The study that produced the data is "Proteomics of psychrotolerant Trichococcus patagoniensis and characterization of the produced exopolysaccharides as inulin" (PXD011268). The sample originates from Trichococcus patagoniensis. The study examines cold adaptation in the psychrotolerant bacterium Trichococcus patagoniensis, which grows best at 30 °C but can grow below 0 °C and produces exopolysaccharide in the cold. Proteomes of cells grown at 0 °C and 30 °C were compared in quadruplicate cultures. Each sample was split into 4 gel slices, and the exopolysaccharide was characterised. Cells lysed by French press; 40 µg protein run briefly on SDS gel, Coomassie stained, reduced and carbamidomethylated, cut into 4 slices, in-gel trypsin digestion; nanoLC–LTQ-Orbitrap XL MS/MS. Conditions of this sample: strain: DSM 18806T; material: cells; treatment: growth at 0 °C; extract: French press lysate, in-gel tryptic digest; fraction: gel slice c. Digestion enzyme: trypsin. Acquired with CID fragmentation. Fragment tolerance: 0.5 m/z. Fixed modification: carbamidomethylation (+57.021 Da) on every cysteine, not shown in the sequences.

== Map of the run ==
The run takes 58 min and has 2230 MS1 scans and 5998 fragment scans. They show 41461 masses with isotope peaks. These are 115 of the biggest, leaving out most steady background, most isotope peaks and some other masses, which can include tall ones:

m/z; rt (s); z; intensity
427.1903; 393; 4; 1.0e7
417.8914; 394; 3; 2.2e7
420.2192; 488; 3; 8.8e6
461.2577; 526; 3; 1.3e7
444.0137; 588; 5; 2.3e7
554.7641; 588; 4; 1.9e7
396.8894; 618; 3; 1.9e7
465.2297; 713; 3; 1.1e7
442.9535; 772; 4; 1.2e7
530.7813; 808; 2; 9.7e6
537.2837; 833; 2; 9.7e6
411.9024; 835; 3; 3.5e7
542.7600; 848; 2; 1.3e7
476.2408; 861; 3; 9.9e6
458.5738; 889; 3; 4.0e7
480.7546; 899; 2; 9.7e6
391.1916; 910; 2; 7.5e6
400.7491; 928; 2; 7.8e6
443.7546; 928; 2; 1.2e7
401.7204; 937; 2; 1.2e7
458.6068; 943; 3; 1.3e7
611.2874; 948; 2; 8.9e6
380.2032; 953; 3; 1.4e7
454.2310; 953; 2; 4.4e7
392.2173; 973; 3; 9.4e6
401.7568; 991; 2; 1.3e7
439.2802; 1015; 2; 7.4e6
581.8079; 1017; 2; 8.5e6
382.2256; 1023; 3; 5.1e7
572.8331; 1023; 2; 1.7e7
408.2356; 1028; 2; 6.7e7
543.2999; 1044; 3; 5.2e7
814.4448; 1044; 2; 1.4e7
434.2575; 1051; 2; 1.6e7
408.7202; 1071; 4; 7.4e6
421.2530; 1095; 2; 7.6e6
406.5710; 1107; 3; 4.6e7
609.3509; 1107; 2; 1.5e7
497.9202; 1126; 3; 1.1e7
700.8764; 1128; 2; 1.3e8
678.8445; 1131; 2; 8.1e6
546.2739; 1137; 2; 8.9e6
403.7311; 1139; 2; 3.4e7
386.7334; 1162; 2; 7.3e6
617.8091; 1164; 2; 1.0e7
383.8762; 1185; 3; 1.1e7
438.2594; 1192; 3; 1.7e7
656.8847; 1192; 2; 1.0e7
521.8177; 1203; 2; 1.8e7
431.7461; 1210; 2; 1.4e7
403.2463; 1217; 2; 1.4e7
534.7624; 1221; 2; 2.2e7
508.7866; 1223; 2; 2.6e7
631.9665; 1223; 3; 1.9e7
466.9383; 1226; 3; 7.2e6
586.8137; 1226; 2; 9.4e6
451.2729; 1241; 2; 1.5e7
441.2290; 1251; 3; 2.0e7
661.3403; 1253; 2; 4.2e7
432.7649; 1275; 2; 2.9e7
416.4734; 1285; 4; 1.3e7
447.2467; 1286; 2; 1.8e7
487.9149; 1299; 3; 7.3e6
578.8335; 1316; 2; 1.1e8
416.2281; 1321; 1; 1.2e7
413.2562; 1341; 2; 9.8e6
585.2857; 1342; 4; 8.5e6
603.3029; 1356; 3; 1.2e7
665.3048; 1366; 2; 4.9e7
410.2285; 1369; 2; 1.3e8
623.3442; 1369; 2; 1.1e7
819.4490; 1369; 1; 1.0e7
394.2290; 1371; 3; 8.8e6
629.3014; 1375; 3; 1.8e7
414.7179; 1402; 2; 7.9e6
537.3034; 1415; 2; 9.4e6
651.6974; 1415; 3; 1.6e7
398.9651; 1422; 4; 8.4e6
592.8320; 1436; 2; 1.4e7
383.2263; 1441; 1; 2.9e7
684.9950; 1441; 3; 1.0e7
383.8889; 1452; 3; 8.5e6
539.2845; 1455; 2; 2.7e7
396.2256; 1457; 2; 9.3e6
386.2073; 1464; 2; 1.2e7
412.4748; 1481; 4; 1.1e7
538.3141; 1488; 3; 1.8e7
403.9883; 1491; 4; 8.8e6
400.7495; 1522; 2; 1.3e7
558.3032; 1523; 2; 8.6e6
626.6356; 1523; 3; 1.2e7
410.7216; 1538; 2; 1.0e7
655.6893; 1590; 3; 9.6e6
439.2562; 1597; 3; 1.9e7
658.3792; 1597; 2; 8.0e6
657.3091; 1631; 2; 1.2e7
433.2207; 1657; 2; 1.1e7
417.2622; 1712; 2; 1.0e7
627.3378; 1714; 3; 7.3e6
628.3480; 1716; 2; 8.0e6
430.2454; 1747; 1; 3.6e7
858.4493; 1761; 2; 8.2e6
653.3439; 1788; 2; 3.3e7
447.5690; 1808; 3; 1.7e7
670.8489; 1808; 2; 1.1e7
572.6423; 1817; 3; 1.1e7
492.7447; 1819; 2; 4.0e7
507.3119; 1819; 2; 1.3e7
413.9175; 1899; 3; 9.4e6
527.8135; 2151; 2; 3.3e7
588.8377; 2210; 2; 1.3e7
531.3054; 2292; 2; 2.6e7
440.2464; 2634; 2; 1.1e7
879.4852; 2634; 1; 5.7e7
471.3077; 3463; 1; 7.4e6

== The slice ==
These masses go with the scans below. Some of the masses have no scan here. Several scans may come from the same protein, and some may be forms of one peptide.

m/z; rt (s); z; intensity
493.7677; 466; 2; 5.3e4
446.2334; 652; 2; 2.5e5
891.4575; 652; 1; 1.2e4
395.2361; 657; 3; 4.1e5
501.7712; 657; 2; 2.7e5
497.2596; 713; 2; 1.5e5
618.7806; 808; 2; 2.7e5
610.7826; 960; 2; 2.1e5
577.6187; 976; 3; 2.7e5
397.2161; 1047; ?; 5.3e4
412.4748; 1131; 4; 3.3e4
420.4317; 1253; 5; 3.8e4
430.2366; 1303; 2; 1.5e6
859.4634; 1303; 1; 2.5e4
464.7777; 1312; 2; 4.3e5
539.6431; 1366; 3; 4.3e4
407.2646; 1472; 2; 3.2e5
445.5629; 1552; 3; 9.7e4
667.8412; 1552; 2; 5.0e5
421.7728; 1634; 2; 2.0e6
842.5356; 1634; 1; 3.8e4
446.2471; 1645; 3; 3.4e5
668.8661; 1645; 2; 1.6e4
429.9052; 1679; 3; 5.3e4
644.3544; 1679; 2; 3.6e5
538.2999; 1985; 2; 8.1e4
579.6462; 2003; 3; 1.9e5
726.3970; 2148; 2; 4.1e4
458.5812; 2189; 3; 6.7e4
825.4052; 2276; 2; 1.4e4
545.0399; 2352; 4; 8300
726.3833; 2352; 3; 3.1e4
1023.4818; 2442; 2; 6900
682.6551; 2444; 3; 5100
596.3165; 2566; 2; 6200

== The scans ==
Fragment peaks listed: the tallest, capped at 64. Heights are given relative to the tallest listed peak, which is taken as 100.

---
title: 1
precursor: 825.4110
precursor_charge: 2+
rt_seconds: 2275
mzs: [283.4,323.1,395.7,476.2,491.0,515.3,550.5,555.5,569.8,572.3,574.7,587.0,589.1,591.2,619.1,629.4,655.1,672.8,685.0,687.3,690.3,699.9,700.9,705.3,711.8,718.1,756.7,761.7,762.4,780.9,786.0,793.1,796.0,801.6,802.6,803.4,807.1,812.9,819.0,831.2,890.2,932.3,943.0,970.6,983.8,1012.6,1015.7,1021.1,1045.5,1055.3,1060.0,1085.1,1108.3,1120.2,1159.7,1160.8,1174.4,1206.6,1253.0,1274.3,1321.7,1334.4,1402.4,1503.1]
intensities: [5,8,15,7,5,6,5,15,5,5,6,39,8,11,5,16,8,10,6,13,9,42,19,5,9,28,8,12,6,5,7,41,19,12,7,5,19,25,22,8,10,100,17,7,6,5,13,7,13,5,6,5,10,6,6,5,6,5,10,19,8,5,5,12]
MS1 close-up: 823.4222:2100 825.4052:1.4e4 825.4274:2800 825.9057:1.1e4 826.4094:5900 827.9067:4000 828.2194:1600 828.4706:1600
Ranking:
- EFVNDILGGNDDITK - firm
Protein: L-threonine dehydratase (ilvA, A0A2T5IKX1)
Matched peaks: {"y4": 476.2, "b5-H2O": 587.0, "y5": 591.2, "y13++ or y6-H2O": 687.3, "a6": 690.3, "y6": 705.3, "b6": 718.1, "a7": 803.4, "y8": 819.0, "b7": 831.2, "y9": 932.3, "y10": 1045.5, "b11": 1174.4, "y12": 1274.3, "b13": 1402.4}

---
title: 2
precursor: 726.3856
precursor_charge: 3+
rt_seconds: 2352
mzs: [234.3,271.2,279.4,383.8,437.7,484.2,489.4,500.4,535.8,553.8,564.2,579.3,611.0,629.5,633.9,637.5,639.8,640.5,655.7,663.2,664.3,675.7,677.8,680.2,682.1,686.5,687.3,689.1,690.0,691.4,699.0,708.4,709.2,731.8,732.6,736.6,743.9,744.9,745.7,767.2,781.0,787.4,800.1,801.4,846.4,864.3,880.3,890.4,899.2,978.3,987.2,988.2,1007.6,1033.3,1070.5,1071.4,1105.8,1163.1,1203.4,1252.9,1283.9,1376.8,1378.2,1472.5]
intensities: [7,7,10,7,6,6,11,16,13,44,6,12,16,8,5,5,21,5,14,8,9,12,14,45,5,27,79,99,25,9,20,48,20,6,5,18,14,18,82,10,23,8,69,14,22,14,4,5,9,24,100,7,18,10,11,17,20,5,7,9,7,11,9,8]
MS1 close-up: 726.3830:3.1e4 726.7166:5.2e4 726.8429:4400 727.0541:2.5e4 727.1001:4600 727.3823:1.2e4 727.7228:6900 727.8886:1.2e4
Ranking:
- VGHTGTLDPEVDGVLPICIGK - good
Protein: tRNA pseudouridine synthase B (truB, A0A2T5ILR4)
Matched peaks: {"b11++": 553.8, "b12++": 611.0, "b13++": 639.8, "b14-H2O++": 680.2, "y6": 687.3, "b14++": 689.1, "y13++": 699.0, "b15++": 745.7, "y7": 800.1, "y8": 899.2, "b19++": 987.2, "y10": 1071.4, "b12-H2O": 1203.4}

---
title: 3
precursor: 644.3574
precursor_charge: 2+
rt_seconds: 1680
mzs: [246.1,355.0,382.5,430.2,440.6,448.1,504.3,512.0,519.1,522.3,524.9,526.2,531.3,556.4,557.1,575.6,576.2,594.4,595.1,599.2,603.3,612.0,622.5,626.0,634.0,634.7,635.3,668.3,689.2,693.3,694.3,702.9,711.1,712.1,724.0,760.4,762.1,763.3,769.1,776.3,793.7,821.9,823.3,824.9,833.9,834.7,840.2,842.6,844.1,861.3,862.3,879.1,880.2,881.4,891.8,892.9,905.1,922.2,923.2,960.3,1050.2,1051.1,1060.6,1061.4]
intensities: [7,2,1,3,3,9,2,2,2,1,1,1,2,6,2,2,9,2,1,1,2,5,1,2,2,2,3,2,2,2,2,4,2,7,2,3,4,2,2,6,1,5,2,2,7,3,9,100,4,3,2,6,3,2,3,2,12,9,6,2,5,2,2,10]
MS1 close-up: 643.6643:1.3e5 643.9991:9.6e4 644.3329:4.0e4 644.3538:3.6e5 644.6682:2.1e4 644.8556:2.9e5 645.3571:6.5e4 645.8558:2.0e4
Ranking:
- IIGVESLGAPGM[+15.9949]K - firm
Protein: L-threonine dehydratase (ilvA, A0A2T5IKX1)
Matched peaks: {"a4": 355.0, "y4": 448.1, "b5": 512.0, "y5": 519.1, "y11++": 531.3, "y6": 576.2, "precursor-H2O++": 635.3, "b7-H2O": 694.3, "b8": 769.1, "y8": 776.3, "b9": 840.2, "y9": 905.1, "y11": 1061.4}

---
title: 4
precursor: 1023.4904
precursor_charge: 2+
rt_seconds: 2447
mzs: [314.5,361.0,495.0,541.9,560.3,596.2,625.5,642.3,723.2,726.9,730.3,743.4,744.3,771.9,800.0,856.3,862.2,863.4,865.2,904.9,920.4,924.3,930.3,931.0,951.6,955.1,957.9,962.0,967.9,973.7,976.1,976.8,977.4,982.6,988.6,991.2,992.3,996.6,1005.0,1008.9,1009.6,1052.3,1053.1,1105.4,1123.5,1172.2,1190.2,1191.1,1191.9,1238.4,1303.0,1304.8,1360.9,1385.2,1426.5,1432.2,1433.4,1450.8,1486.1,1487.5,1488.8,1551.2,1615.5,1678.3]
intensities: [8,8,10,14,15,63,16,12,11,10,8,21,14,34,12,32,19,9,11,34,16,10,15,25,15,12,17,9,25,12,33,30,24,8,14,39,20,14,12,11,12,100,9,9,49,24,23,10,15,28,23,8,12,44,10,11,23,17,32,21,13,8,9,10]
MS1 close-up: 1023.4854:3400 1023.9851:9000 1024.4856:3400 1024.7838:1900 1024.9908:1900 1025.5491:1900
Ranking:
- EGPFETM[+15.9949]DAPVLFTYQGK - firm
Protein: tRNA pseudouridine synthase B (truB, A0A2T5ILR4)
Matched peaks: {"y4": 495.0, "b5-H2O": 541.9, "b5": 560.3, "y5": 596.2, "y7": 856.3, "y16++": 930.3, "y9": 1052.3, "y10-H2O": 1105.4, "y10": 1123.5, "b11-H2O": 1172.2, "y11": 1238.4, "y12": 1385.2, "b14": 1551.2, "y14": 1615.5}

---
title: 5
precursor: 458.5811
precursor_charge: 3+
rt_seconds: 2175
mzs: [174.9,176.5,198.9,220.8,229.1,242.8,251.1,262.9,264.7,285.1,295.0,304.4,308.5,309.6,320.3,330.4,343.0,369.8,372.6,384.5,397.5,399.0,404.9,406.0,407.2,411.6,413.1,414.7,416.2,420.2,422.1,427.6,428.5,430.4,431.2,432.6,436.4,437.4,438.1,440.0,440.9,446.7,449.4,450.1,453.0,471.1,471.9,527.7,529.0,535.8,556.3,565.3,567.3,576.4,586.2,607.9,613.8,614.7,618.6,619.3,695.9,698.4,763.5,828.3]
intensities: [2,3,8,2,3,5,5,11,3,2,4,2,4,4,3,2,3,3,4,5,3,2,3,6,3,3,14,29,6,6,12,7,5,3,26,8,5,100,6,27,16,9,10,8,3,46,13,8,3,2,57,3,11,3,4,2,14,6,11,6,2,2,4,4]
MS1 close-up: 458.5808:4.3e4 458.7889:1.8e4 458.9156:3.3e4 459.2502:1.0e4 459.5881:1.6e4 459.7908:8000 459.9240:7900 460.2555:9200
Ranking:
- M[+15.9949]DGILPLWKER - firm
Protein: tRNA pseudouridine synthase B (truB, A0A2T5ILR4)
Matched peaks: {"y2": 304.4, "b3": 320.3, "y6++": 414.7, "y7++": 471.1, "y9++": 556.3, "y10++": 613.8, "y4": 618.6}

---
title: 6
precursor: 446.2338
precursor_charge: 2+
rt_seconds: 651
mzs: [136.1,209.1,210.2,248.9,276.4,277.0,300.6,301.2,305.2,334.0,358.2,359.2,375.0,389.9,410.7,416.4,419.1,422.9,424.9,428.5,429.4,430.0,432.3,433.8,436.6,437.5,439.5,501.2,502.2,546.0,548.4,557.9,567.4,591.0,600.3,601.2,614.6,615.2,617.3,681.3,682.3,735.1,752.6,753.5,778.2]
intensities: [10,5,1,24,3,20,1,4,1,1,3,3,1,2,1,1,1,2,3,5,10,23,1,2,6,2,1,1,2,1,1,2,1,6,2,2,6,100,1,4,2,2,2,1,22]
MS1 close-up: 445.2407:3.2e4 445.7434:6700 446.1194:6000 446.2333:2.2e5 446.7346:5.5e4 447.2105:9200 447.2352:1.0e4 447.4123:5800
Ranking:
- IYGQEPGK - firm
Protein: Zinc transport system ATP-binding protein (C8U37_10215, A0A2T5IQ06)
Matched peaks: {"Y immonium": 136.1, "a2": 248.9, "b2": 277.0, "y3": 301.2, "y4": 430.0, "b5": 591.0, "y6": 615.2, "y7": 778.2}

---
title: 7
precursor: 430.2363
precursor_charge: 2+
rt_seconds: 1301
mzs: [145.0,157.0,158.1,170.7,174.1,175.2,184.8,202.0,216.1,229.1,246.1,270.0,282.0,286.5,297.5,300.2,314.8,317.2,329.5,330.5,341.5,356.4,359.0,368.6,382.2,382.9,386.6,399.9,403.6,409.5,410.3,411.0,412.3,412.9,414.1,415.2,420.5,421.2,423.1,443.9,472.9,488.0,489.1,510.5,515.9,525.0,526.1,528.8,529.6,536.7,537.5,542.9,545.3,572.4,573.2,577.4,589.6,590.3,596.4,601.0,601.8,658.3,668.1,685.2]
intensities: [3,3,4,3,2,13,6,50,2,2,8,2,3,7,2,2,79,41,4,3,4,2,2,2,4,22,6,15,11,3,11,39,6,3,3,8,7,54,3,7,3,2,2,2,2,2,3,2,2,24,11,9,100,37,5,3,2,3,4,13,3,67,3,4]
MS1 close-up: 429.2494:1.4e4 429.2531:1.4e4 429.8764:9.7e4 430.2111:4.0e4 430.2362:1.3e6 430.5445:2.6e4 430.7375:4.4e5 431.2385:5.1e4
Ranking:
- SNLLDAAR - firm
Protein: Diacylglycerol kinase (C8U37_10692, A0A2T5IMB1)
Matched peaks: {"y1-NH3": 158.1, "a2": 174.1, "y1": 175.2, "b2": 202.0, "y2-NH3": 229.1, "y2": 246.1, "y3-NH3": 300.2, "y3": 317.2, "b4-H2O": 410.3, "y4-NH3": 415.2, "precursor-H2O++": 421.2, "y5": 545.3, "y6": 658.3, "b7": 685.2}

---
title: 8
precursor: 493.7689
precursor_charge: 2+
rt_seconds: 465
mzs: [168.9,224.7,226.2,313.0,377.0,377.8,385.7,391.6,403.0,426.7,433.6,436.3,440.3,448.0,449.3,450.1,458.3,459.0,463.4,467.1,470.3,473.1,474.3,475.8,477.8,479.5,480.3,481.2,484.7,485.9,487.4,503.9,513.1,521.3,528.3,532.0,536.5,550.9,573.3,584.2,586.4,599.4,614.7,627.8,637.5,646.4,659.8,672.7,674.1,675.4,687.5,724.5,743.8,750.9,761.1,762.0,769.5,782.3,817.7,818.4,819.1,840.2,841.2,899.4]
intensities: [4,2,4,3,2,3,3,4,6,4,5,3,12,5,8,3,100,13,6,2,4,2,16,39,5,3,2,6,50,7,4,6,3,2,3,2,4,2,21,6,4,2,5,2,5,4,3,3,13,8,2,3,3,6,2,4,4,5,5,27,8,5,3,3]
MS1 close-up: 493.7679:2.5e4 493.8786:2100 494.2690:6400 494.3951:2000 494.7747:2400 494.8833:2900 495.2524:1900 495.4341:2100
Ranking:
- APGSTVAGQAK - firm
Protein: Phosphate acetyltransferase (C8U37_12332, A0A2T5IBR3)
Matched peaks: {"b2": 168.9, "b3": 226.2, "b4": 313.0, "y4": 403.0, "y10++": 458.3, "y5": 474.3, "precursor-H2O++": 484.7, "b6": 513.1, "y6": 573.3, "b7": 584.2, "y7": 674.1, "b9": 769.5, "y9": 818.4, "b10": 840.2, "b10 13C": 841.2}

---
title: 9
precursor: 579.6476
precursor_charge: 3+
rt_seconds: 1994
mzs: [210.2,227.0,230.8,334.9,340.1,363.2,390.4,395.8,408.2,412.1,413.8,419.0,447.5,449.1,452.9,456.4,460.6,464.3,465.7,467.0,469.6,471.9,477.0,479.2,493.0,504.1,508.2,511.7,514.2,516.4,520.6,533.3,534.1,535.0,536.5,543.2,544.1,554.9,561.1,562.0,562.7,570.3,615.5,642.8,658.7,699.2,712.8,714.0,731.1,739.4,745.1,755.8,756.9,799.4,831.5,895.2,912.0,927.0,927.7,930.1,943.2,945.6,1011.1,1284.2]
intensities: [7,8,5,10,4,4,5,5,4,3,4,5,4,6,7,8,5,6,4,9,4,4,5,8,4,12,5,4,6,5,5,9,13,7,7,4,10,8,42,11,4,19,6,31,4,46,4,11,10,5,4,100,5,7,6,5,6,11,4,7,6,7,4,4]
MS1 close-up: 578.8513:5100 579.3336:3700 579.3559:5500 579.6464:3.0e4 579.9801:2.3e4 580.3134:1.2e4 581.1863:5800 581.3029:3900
Ranking:
- LLLLDEPTASVDAHSR - good
Protein: Zinc transport system ATP-binding protein (C8U37_10215, A0A2T5IQ06)
Matched peaks: {"b3": 340.1, "y13+++": 467.0, "y12++": 642.8, "y13++": 699.2, "y14++": 755.8}

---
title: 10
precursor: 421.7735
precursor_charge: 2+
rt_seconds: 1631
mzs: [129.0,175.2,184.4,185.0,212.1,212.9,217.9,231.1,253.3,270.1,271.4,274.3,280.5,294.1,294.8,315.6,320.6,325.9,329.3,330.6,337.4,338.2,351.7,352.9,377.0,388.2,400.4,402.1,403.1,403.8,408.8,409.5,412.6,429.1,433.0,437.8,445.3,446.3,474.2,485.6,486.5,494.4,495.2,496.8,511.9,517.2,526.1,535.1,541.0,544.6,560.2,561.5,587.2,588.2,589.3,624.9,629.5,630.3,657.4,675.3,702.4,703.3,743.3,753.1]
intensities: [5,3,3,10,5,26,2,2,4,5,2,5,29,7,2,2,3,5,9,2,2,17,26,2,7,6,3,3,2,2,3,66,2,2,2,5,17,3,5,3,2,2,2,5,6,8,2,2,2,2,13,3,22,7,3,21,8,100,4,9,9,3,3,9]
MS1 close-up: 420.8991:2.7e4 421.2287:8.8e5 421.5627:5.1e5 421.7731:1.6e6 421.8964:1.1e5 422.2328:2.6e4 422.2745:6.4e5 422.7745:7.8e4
Ranking:
- VIIDAIKA - firm
Protein: Large ribosomal subunit protein bL21 (rplU, A0A2T5IR67)
Matched peaks: {"a2": 185.0, "b2": 212.9, "b3": 325.9, "y4": 402.1, "y5": 517.2, "b6": 624.9, "y6": 630.3, "b7": 753.1}

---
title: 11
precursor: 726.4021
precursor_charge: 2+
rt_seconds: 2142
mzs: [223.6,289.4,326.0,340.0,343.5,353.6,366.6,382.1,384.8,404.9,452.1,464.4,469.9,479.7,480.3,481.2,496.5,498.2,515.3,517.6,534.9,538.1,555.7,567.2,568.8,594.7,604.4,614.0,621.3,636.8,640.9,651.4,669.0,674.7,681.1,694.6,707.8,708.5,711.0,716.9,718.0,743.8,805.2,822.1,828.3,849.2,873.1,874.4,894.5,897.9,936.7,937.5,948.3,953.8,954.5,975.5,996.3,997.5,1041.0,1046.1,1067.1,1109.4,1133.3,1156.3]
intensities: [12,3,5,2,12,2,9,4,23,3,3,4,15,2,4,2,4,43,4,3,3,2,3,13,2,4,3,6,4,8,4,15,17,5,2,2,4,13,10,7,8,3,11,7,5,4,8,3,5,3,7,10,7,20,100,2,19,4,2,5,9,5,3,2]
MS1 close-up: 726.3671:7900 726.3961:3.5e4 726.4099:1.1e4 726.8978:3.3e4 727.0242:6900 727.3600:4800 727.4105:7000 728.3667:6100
Ranking:
- LLSAIPNLDPENR - good
Protein: Peptide/nickel transport system ATP-binding protein (C8U37_12623, A0A2T5IAF6)
Matched peaks: {"b4": 384.8, "b5": 498.2, "a6": 567.2, "b8-NH3": 805.2, "b9": 937.5, "y8": 954.5, "y9": 1067.1}

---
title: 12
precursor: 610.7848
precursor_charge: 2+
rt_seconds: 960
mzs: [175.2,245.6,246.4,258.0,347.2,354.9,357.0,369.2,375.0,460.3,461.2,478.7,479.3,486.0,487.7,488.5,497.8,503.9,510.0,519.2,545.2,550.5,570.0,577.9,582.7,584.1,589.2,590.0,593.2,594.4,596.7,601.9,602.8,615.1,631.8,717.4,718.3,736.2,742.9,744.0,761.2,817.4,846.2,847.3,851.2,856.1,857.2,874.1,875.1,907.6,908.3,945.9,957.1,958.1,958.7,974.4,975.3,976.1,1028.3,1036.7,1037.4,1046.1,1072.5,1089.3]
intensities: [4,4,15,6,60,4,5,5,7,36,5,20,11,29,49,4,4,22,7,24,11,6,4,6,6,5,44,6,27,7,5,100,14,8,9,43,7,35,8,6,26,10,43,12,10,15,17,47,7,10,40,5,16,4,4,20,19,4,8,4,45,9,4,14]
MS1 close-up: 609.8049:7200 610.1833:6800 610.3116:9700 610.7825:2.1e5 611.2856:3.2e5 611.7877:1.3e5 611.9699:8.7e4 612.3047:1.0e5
Ranking:
- MDQEQELTAR - firm
Protein: Ribosomal RNA small subunit methyltransferase H (rsmH, A0A2T5IR35)
Matched peaks: {"y1": 175.2, "y3": 347.2, "b3-H2O": 357.0, "b3": 375.0, "y4": 460.3, "y4 13C": 461.2, "y8-H2O++": 478.7, "b4-H2O": 486.0, "y8++": 487.7, "b4": 503.9, "y9++": 545.2, "y5": 589.2, "precursor-H2O++": 601.9, "b5-NH3": 615.1, "y6": 717.4, "y6 13C": 718.3, "b6": 761.2, "y7": 846.2, "y7 13C": 847.3, "b7-NH3": 857.2, "b7": 874.1, "b7 13C": 875.1, "y8": 974.4, "b9-H2O": 1028.3, "y9-NH3": 1072.5, "y9": 1089.3}

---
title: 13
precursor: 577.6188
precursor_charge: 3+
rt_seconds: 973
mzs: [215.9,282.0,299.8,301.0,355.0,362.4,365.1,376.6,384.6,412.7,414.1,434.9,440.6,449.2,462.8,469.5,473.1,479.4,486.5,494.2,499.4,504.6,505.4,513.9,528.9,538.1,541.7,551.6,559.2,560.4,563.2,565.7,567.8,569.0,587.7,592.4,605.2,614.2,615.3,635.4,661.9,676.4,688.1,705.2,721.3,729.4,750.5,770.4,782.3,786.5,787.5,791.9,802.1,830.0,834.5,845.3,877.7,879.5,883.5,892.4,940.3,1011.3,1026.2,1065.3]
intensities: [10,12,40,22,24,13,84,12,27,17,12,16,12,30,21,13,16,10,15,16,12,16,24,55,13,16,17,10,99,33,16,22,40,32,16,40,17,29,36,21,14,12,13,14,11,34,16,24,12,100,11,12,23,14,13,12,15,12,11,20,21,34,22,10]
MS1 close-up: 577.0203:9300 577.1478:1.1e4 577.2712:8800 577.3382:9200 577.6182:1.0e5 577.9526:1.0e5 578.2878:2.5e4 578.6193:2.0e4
Ranking:
- KPIM[+15.9949]PNEAELSENSR - fair
Protein: Ribosomal RNA small subunit methyltransferase H (rsmH, A0A2T5IR35), if the peptide is right
Matched peaks: {"b7++": 414.1, "b8++": 449.2, "b4": 486.5, "y4": 505.4, "b9++": 513.9, "y5": 592.4, "b11++": 614.2, "y14++": 802.1, "y7": 834.5}

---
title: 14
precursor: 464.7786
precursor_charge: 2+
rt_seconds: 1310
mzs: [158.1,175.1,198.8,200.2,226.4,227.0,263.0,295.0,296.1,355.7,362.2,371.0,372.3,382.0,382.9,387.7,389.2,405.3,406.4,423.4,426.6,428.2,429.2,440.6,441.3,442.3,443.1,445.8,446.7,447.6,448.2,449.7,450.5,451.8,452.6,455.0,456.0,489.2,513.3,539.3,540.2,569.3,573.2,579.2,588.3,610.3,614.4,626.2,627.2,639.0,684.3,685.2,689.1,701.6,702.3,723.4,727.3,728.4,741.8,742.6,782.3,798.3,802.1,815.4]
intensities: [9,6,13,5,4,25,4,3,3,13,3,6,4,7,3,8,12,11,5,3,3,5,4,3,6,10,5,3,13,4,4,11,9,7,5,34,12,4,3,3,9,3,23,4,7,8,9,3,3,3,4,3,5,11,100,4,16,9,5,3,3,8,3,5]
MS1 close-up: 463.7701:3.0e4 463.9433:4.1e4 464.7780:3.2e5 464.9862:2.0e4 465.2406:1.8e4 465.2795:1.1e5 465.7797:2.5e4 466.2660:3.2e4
Ranking:
- LLELANQK - firm
Protein: Superfamily II DNA/RNA helicase (C8U37_11046, A0A2T5IJX8)
Matched peaks: {"b2": 227.0, "y3": 389.2, "b5": 540.2, "y5": 573.2, "y6-H2O": 684.3, "y6": 702.3, "b7": 782.3, "y7-NH3": 798.3, "y7": 815.4}

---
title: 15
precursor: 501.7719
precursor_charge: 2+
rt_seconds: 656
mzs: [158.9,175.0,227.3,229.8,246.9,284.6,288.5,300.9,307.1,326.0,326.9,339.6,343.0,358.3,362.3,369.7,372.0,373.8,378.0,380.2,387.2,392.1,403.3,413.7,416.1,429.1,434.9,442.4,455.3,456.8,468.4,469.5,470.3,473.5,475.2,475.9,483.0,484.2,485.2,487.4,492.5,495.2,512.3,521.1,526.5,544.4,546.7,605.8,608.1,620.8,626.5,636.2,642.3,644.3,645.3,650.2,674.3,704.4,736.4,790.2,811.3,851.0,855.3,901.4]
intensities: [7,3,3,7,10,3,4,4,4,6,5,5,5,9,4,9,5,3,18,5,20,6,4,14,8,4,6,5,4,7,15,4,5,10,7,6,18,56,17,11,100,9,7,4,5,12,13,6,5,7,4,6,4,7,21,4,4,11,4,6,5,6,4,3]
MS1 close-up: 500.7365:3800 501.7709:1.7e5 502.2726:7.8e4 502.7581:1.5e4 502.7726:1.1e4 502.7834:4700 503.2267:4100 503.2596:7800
Ranking:
- TGAQTANALR - firm
Protein: Ornithine cyclodeaminase/alanine dehydrogenase (C8U37_13013, A0A2T5I8Y0)
Matched peaks: {"y1": 175.0, "b4": 358.3, "y7++": 387.2, "y8-H2O++": 413.7, "y4-H2O": 455.3, "y4": 473.5, "precursor-H2O++": 492.5, "b6-H2O": 512.3, "y5": 544.4, "b7": 644.3, "y6": 645.3, "b9-NH3": 811.3, "y9": 901.4}

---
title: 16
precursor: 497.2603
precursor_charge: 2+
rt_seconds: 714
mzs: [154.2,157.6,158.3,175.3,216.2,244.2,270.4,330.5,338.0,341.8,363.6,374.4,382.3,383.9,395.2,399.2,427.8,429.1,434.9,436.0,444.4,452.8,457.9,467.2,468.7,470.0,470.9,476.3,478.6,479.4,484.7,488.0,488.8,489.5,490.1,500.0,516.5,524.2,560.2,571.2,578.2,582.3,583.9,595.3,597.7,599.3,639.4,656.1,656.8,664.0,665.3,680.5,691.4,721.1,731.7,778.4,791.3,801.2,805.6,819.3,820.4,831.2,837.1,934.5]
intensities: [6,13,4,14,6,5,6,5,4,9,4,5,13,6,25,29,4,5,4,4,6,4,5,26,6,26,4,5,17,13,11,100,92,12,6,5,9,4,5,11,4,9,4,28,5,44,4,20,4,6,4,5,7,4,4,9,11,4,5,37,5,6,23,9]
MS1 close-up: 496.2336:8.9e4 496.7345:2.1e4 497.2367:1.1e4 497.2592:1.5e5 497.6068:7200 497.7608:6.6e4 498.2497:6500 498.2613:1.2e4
Ranking:
- RLEAEGYR - firm
Protein: Iron-regulated ABC transporter ATPase subunit SufC (C8U37_1126, A0A2T5IIU6)
Matched peaks: {"y1": 175.3, "y2": 338.0, "b3-NH3": 382.3, "y3": 395.2, "b3": 399.2, "precursor-H2O++": 488.0, "y4": 524.2, "y5-NH3": 578.2, "b5-NH3": 582.3, "y5": 595.3, "b5": 599.3, "b6-NH3": 639.4, "b6": 656.1, "b7": 819.3, "y7": 837.1}

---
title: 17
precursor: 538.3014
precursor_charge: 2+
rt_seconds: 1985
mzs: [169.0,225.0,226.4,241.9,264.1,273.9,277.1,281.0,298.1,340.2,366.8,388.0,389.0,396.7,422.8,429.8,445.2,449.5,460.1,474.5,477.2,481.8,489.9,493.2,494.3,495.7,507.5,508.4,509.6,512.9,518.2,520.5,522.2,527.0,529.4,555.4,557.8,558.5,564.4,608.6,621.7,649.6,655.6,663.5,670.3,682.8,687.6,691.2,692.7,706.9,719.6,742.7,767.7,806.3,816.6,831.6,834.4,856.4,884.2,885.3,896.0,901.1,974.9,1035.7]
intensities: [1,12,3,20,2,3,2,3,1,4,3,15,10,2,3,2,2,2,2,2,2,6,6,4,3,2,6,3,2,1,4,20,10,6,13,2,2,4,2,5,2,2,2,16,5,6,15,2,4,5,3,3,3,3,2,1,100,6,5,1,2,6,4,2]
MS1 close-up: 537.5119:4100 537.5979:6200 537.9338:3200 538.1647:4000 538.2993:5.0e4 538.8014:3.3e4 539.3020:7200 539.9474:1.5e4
Ranking:
- LQFEGINVR - firm
Protein: Superfamily II DNA/RNA helicase (C8U37_11046, A0A2T5IJX8)
Matched peaks: {"b2-NH3": 225.0, "b2": 241.9, "y2": 273.9, "y3": 388.0, "y8++": 481.8, "b4": 518.2, "precursor-H2O++": 529.4, "y7": 834.4, "b8-NH3": 884.2, "b8-NH3 13C": 885.3}

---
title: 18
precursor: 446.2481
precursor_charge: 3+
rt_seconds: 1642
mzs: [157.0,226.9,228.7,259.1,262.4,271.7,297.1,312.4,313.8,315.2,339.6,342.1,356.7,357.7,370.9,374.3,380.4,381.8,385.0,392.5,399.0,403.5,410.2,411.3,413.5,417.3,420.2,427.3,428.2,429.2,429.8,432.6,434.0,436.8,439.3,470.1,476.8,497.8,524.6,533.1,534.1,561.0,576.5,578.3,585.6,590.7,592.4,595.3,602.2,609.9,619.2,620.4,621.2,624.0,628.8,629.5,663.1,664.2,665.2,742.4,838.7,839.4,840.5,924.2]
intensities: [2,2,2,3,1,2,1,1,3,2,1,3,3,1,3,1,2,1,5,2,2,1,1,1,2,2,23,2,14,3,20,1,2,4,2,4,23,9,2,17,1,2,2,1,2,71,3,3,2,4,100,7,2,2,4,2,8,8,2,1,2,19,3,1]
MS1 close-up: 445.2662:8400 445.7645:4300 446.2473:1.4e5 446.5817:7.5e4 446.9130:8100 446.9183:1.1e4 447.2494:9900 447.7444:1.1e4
Ranking:
- VGDLIPLSETHR - firm
Protein: Peptide/nickel transport system ATP-binding protein (C8U37_12623, A0A2T5IAF6)
Matched peaks: {"y4++": 271.7, "y5++": 315.2, "b4": 385.0, "y7++": 420.2, "y8++": 476.8, "y9++": 533.1, "y10++": 590.7, "b6": 595.3, "y11++": 619.2, "y7": 839.4, "y7 13C": 840.5}

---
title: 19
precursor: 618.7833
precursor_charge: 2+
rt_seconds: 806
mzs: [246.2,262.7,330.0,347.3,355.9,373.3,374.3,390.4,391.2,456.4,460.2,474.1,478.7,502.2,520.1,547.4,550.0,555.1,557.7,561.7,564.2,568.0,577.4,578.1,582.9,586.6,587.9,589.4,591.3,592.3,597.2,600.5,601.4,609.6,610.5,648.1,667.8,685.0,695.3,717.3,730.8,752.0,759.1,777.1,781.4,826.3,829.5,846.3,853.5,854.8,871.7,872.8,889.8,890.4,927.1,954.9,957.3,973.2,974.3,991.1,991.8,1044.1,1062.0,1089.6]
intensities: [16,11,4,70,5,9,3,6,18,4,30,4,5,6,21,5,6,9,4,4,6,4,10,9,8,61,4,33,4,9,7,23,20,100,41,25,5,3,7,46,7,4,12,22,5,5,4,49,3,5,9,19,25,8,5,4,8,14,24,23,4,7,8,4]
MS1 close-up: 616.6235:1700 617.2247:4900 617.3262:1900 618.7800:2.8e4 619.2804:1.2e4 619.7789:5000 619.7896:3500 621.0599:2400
Relative to scan 12, this peptide measures about 16.00 Da heavier. The peaks in common include scan 12's y3, y4, y5, y6, y7, y8 and y9. Moved by the same mass: that scan's b3 to 391.2, b4 to 520.1, b6 to 777.1, b7 to 890.4.
Ranking:
- M[+15.9949]DQEQELTAR - firm
Protein: Ribosomal RNA small subunit methyltransferase H (rsmH, A0A2T5IR35)
Matched peaks: {"y2": 246.2, "y3-NH3": 330.0, "y3": 347.3, "b3": 391.2, "y4": 460.2, "b4-H2O": 502.2, "b4": 520.1, "y5": 589.4, "precursor-H2O++": 609.6, "b5": 648.1, "y6": 717.3, "b6-H2O": 759.1, "b6": 777.1, "y7": 846.3, "b7": 890.4, "y8-NH3": 957.3, "b8-H2O": 973.2, "y8": 974.3, "b8": 991.1, "y9": 1089.6}

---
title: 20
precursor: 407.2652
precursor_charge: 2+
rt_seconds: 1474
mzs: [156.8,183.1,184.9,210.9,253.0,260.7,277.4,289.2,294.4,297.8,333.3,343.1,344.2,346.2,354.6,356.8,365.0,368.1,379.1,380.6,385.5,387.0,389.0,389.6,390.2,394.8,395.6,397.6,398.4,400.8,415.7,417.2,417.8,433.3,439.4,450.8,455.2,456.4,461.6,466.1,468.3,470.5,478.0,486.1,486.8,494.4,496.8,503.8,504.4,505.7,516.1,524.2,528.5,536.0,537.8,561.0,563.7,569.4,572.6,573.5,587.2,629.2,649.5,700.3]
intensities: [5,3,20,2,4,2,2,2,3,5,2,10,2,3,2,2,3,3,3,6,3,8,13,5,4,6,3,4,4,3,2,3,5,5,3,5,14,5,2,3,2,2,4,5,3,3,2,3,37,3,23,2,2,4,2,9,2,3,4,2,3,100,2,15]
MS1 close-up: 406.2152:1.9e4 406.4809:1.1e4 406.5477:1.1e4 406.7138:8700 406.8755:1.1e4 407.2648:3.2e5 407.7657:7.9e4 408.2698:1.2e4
Ranking: not identified

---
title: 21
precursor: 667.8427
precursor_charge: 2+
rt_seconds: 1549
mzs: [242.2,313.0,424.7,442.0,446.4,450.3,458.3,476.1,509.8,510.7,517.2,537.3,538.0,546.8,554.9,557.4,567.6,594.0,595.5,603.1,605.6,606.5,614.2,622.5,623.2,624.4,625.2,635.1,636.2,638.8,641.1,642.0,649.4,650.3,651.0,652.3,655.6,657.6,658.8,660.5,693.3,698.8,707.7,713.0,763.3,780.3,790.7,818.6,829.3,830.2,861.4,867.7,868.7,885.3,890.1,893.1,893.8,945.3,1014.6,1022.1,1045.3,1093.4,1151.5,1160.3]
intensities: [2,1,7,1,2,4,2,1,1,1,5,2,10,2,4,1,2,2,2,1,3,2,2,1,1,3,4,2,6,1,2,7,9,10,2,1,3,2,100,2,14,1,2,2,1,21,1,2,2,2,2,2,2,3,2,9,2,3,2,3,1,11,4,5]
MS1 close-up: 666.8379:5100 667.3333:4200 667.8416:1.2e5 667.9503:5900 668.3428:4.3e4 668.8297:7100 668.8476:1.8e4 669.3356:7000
Ranking:
- QIAELSGGEFQR - firm
Protein: Zinc transport system ATP-binding protein (C8U37_10215, A0A2T5IQ06)
Matched peaks: {"y3": 450.3, "b5-H2O": 537.3, "b5-NH3 or y10-H2O++": 538.0, "b6-H2O": 624.4, "b6-NH3": 625.2, "y5": 636.2, "b6": 642.0, "precursor-H2O++": 658.8, "y6": 693.3, "y7": 780.3, "b9": 885.3, "y8": 893.1, "y10": 1093.4, "b11": 1160.3}

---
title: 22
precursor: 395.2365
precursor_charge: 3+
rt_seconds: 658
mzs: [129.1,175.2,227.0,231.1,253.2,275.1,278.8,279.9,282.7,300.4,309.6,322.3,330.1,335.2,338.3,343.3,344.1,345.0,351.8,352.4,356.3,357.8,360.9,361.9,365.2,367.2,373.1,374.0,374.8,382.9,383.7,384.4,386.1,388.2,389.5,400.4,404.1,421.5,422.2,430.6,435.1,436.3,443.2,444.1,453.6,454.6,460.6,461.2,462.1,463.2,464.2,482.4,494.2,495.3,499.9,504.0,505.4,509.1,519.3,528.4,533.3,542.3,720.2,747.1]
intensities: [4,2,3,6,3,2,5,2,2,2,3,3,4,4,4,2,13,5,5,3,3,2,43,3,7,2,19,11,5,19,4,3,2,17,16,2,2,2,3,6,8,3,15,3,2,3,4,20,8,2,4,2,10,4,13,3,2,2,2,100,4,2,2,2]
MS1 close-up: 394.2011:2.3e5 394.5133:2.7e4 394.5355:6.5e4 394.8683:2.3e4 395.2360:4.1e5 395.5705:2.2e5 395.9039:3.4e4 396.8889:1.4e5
Ranking:
- KGLTVERPQR - firm
Protein: tRNA pseudouridine synthase B (truB, A0A2T5ILR4)
Matched peaks: {"y1": 175.2, "y7++": 443.2, "y8++": 499.9, "b9++": 505.4, "y9++": 528.4}

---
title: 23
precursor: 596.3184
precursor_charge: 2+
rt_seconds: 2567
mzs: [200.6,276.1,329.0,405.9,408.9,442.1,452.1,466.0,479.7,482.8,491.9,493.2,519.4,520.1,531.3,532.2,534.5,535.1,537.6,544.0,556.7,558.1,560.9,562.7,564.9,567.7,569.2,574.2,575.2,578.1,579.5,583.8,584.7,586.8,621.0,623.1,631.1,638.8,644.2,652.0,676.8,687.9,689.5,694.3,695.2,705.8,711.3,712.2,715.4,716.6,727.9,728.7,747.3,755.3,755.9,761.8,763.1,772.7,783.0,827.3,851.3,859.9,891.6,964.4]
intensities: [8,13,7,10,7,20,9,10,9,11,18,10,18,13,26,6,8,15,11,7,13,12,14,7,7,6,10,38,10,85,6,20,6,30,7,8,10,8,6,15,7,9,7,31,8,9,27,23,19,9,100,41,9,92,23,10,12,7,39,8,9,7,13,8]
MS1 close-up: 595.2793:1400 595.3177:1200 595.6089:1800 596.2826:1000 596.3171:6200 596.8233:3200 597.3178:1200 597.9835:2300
Ranking: unassigned

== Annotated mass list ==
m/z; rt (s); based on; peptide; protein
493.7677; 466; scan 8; APGSTVAGQAK; Phosphate acetyltransferase (A0A2T5IBR3)
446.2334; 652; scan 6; IYGQEPGK; Zinc transport system ATP-binding protein (A0A2T5IQ06)
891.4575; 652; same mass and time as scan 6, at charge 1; IYGQEPGK; Zinc transport system ATP-binding protein (A0A2T5IQ06)
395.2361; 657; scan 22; KGLTVERPQR; truB
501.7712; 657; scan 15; TGAQTANALR; Ornithine cyclodeaminase/alanine dehydrogenase (A0A2T5I8Y0)
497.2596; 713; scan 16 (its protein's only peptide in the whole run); RLEAEGYR; Iron-regulated ABC transporter ATPase subunit SufC (A0A2T5IIU6) (rests on one peptide)
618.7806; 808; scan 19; M[+15.9949]DQEQELTAR; rsmH
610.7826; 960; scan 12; MDQEQELTAR; rsmH
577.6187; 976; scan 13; KPIM[+15.9949]PNEAELSENSR (uncertain); rsmH, if the peptide is right
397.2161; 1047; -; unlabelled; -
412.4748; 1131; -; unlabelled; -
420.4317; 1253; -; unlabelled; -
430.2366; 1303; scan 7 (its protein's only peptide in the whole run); SNLLDAAR; Diacylglycerol kinase (A0A2T5IMB1) (rests on one peptide)
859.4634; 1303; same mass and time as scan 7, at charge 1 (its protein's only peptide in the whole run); SNLLDAAR; Diacylglycerol kinase (A0A2T5IMB1) (rests on one peptide)
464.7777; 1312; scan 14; LLELANQK; Superfamily II DNA/RNA helicase (A0A2T5IJX8)
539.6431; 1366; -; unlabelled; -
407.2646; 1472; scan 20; unlabelled; -
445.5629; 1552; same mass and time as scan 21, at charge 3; QIAELSGGEFQR; Zinc transport system ATP-binding protein (A0A2T5IQ06)
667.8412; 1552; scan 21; QIAELSGGEFQR; Zinc transport system ATP-binding protein (A0A2T5IQ06)
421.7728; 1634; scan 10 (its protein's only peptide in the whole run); VIIDAIKA; rplU (rests on one peptide)
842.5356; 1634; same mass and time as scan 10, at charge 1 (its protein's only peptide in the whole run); VIIDAIKA; rplU (rests on one peptide)
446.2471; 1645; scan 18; VGDLIPLSETHR; Peptide/nickel transport system ATP-binding protein (A0A2T5IAF6)
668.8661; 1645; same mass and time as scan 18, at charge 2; VGDLIPLSETHR; Peptide/nickel transport system ATP-binding protein (A0A2T5IAF6)
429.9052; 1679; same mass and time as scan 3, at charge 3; IIGVESLGAPGM[+15.9949]K; ilvA
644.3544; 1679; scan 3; IIGVESLGAPGM[+15.9949]K; ilvA
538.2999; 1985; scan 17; LQFEGINVR; Superfamily II DNA/RNA helicase (A0A2T5IJX8)
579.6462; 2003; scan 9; LLLLDEPTASVDAHSR; Zinc transport system ATP-binding protein (A0A2T5IQ06)
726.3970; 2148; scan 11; LLSAIPNLDPENR; Peptide/nickel transport system ATP-binding protein (A0A2T5IAF6)
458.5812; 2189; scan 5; M[+15.9949]DGILPLWKER; truB
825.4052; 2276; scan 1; EFVNDILGGNDDITK; ilvA
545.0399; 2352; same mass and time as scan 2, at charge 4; VGHTGTLDPEVDGVLPICIGK; truB
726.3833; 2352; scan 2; VGHTGTLDPEVDGVLPICIGK; truB
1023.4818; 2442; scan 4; EGPFETM[+15.9949]DAPVLFTYQGK; truB
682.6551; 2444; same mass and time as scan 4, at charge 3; EGPFETM[+15.9949]DAPVLFTYQGK; truB
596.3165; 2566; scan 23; unlabelled; -

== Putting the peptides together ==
- Scans 1 and 3: 2 peptides of L-threonine dehydratase (ilvA, A0A2T5IKX1). These scans cover residues 209-221 and 352-366 of its 420 residues.
- Scans 2, 4, 5 and 22: 4 peptides of tRNA pseudouridine synthase B (truB, A0A2T5ILR4). These scans cover residues 1-11, 31-51, 134-143 and 263-280 of its 303 residues.
- Scans 6, 9 and 21: 3 peptides of Zinc transport system ATP-binding protein (C8U37_10215, A0A2T5IQ06). These scans cover residues 64-71, 136-147 and 160-175 of its 257 residues.
- Scans 11 and 18: 2 peptides of Peptide/nickel transport system ATP-binding protein (C8U37_12623, A0A2T5IAF6). These scans cover residues 252-264 and 292-303 of its 313 residues.
- Scans 14 and 17: 2 peptides of Superfamily II DNA/RNA helicase (C8U37_11046, A0A2T5IJX8). These scans cover residues 127-134 and 255-263 of its 440 residues.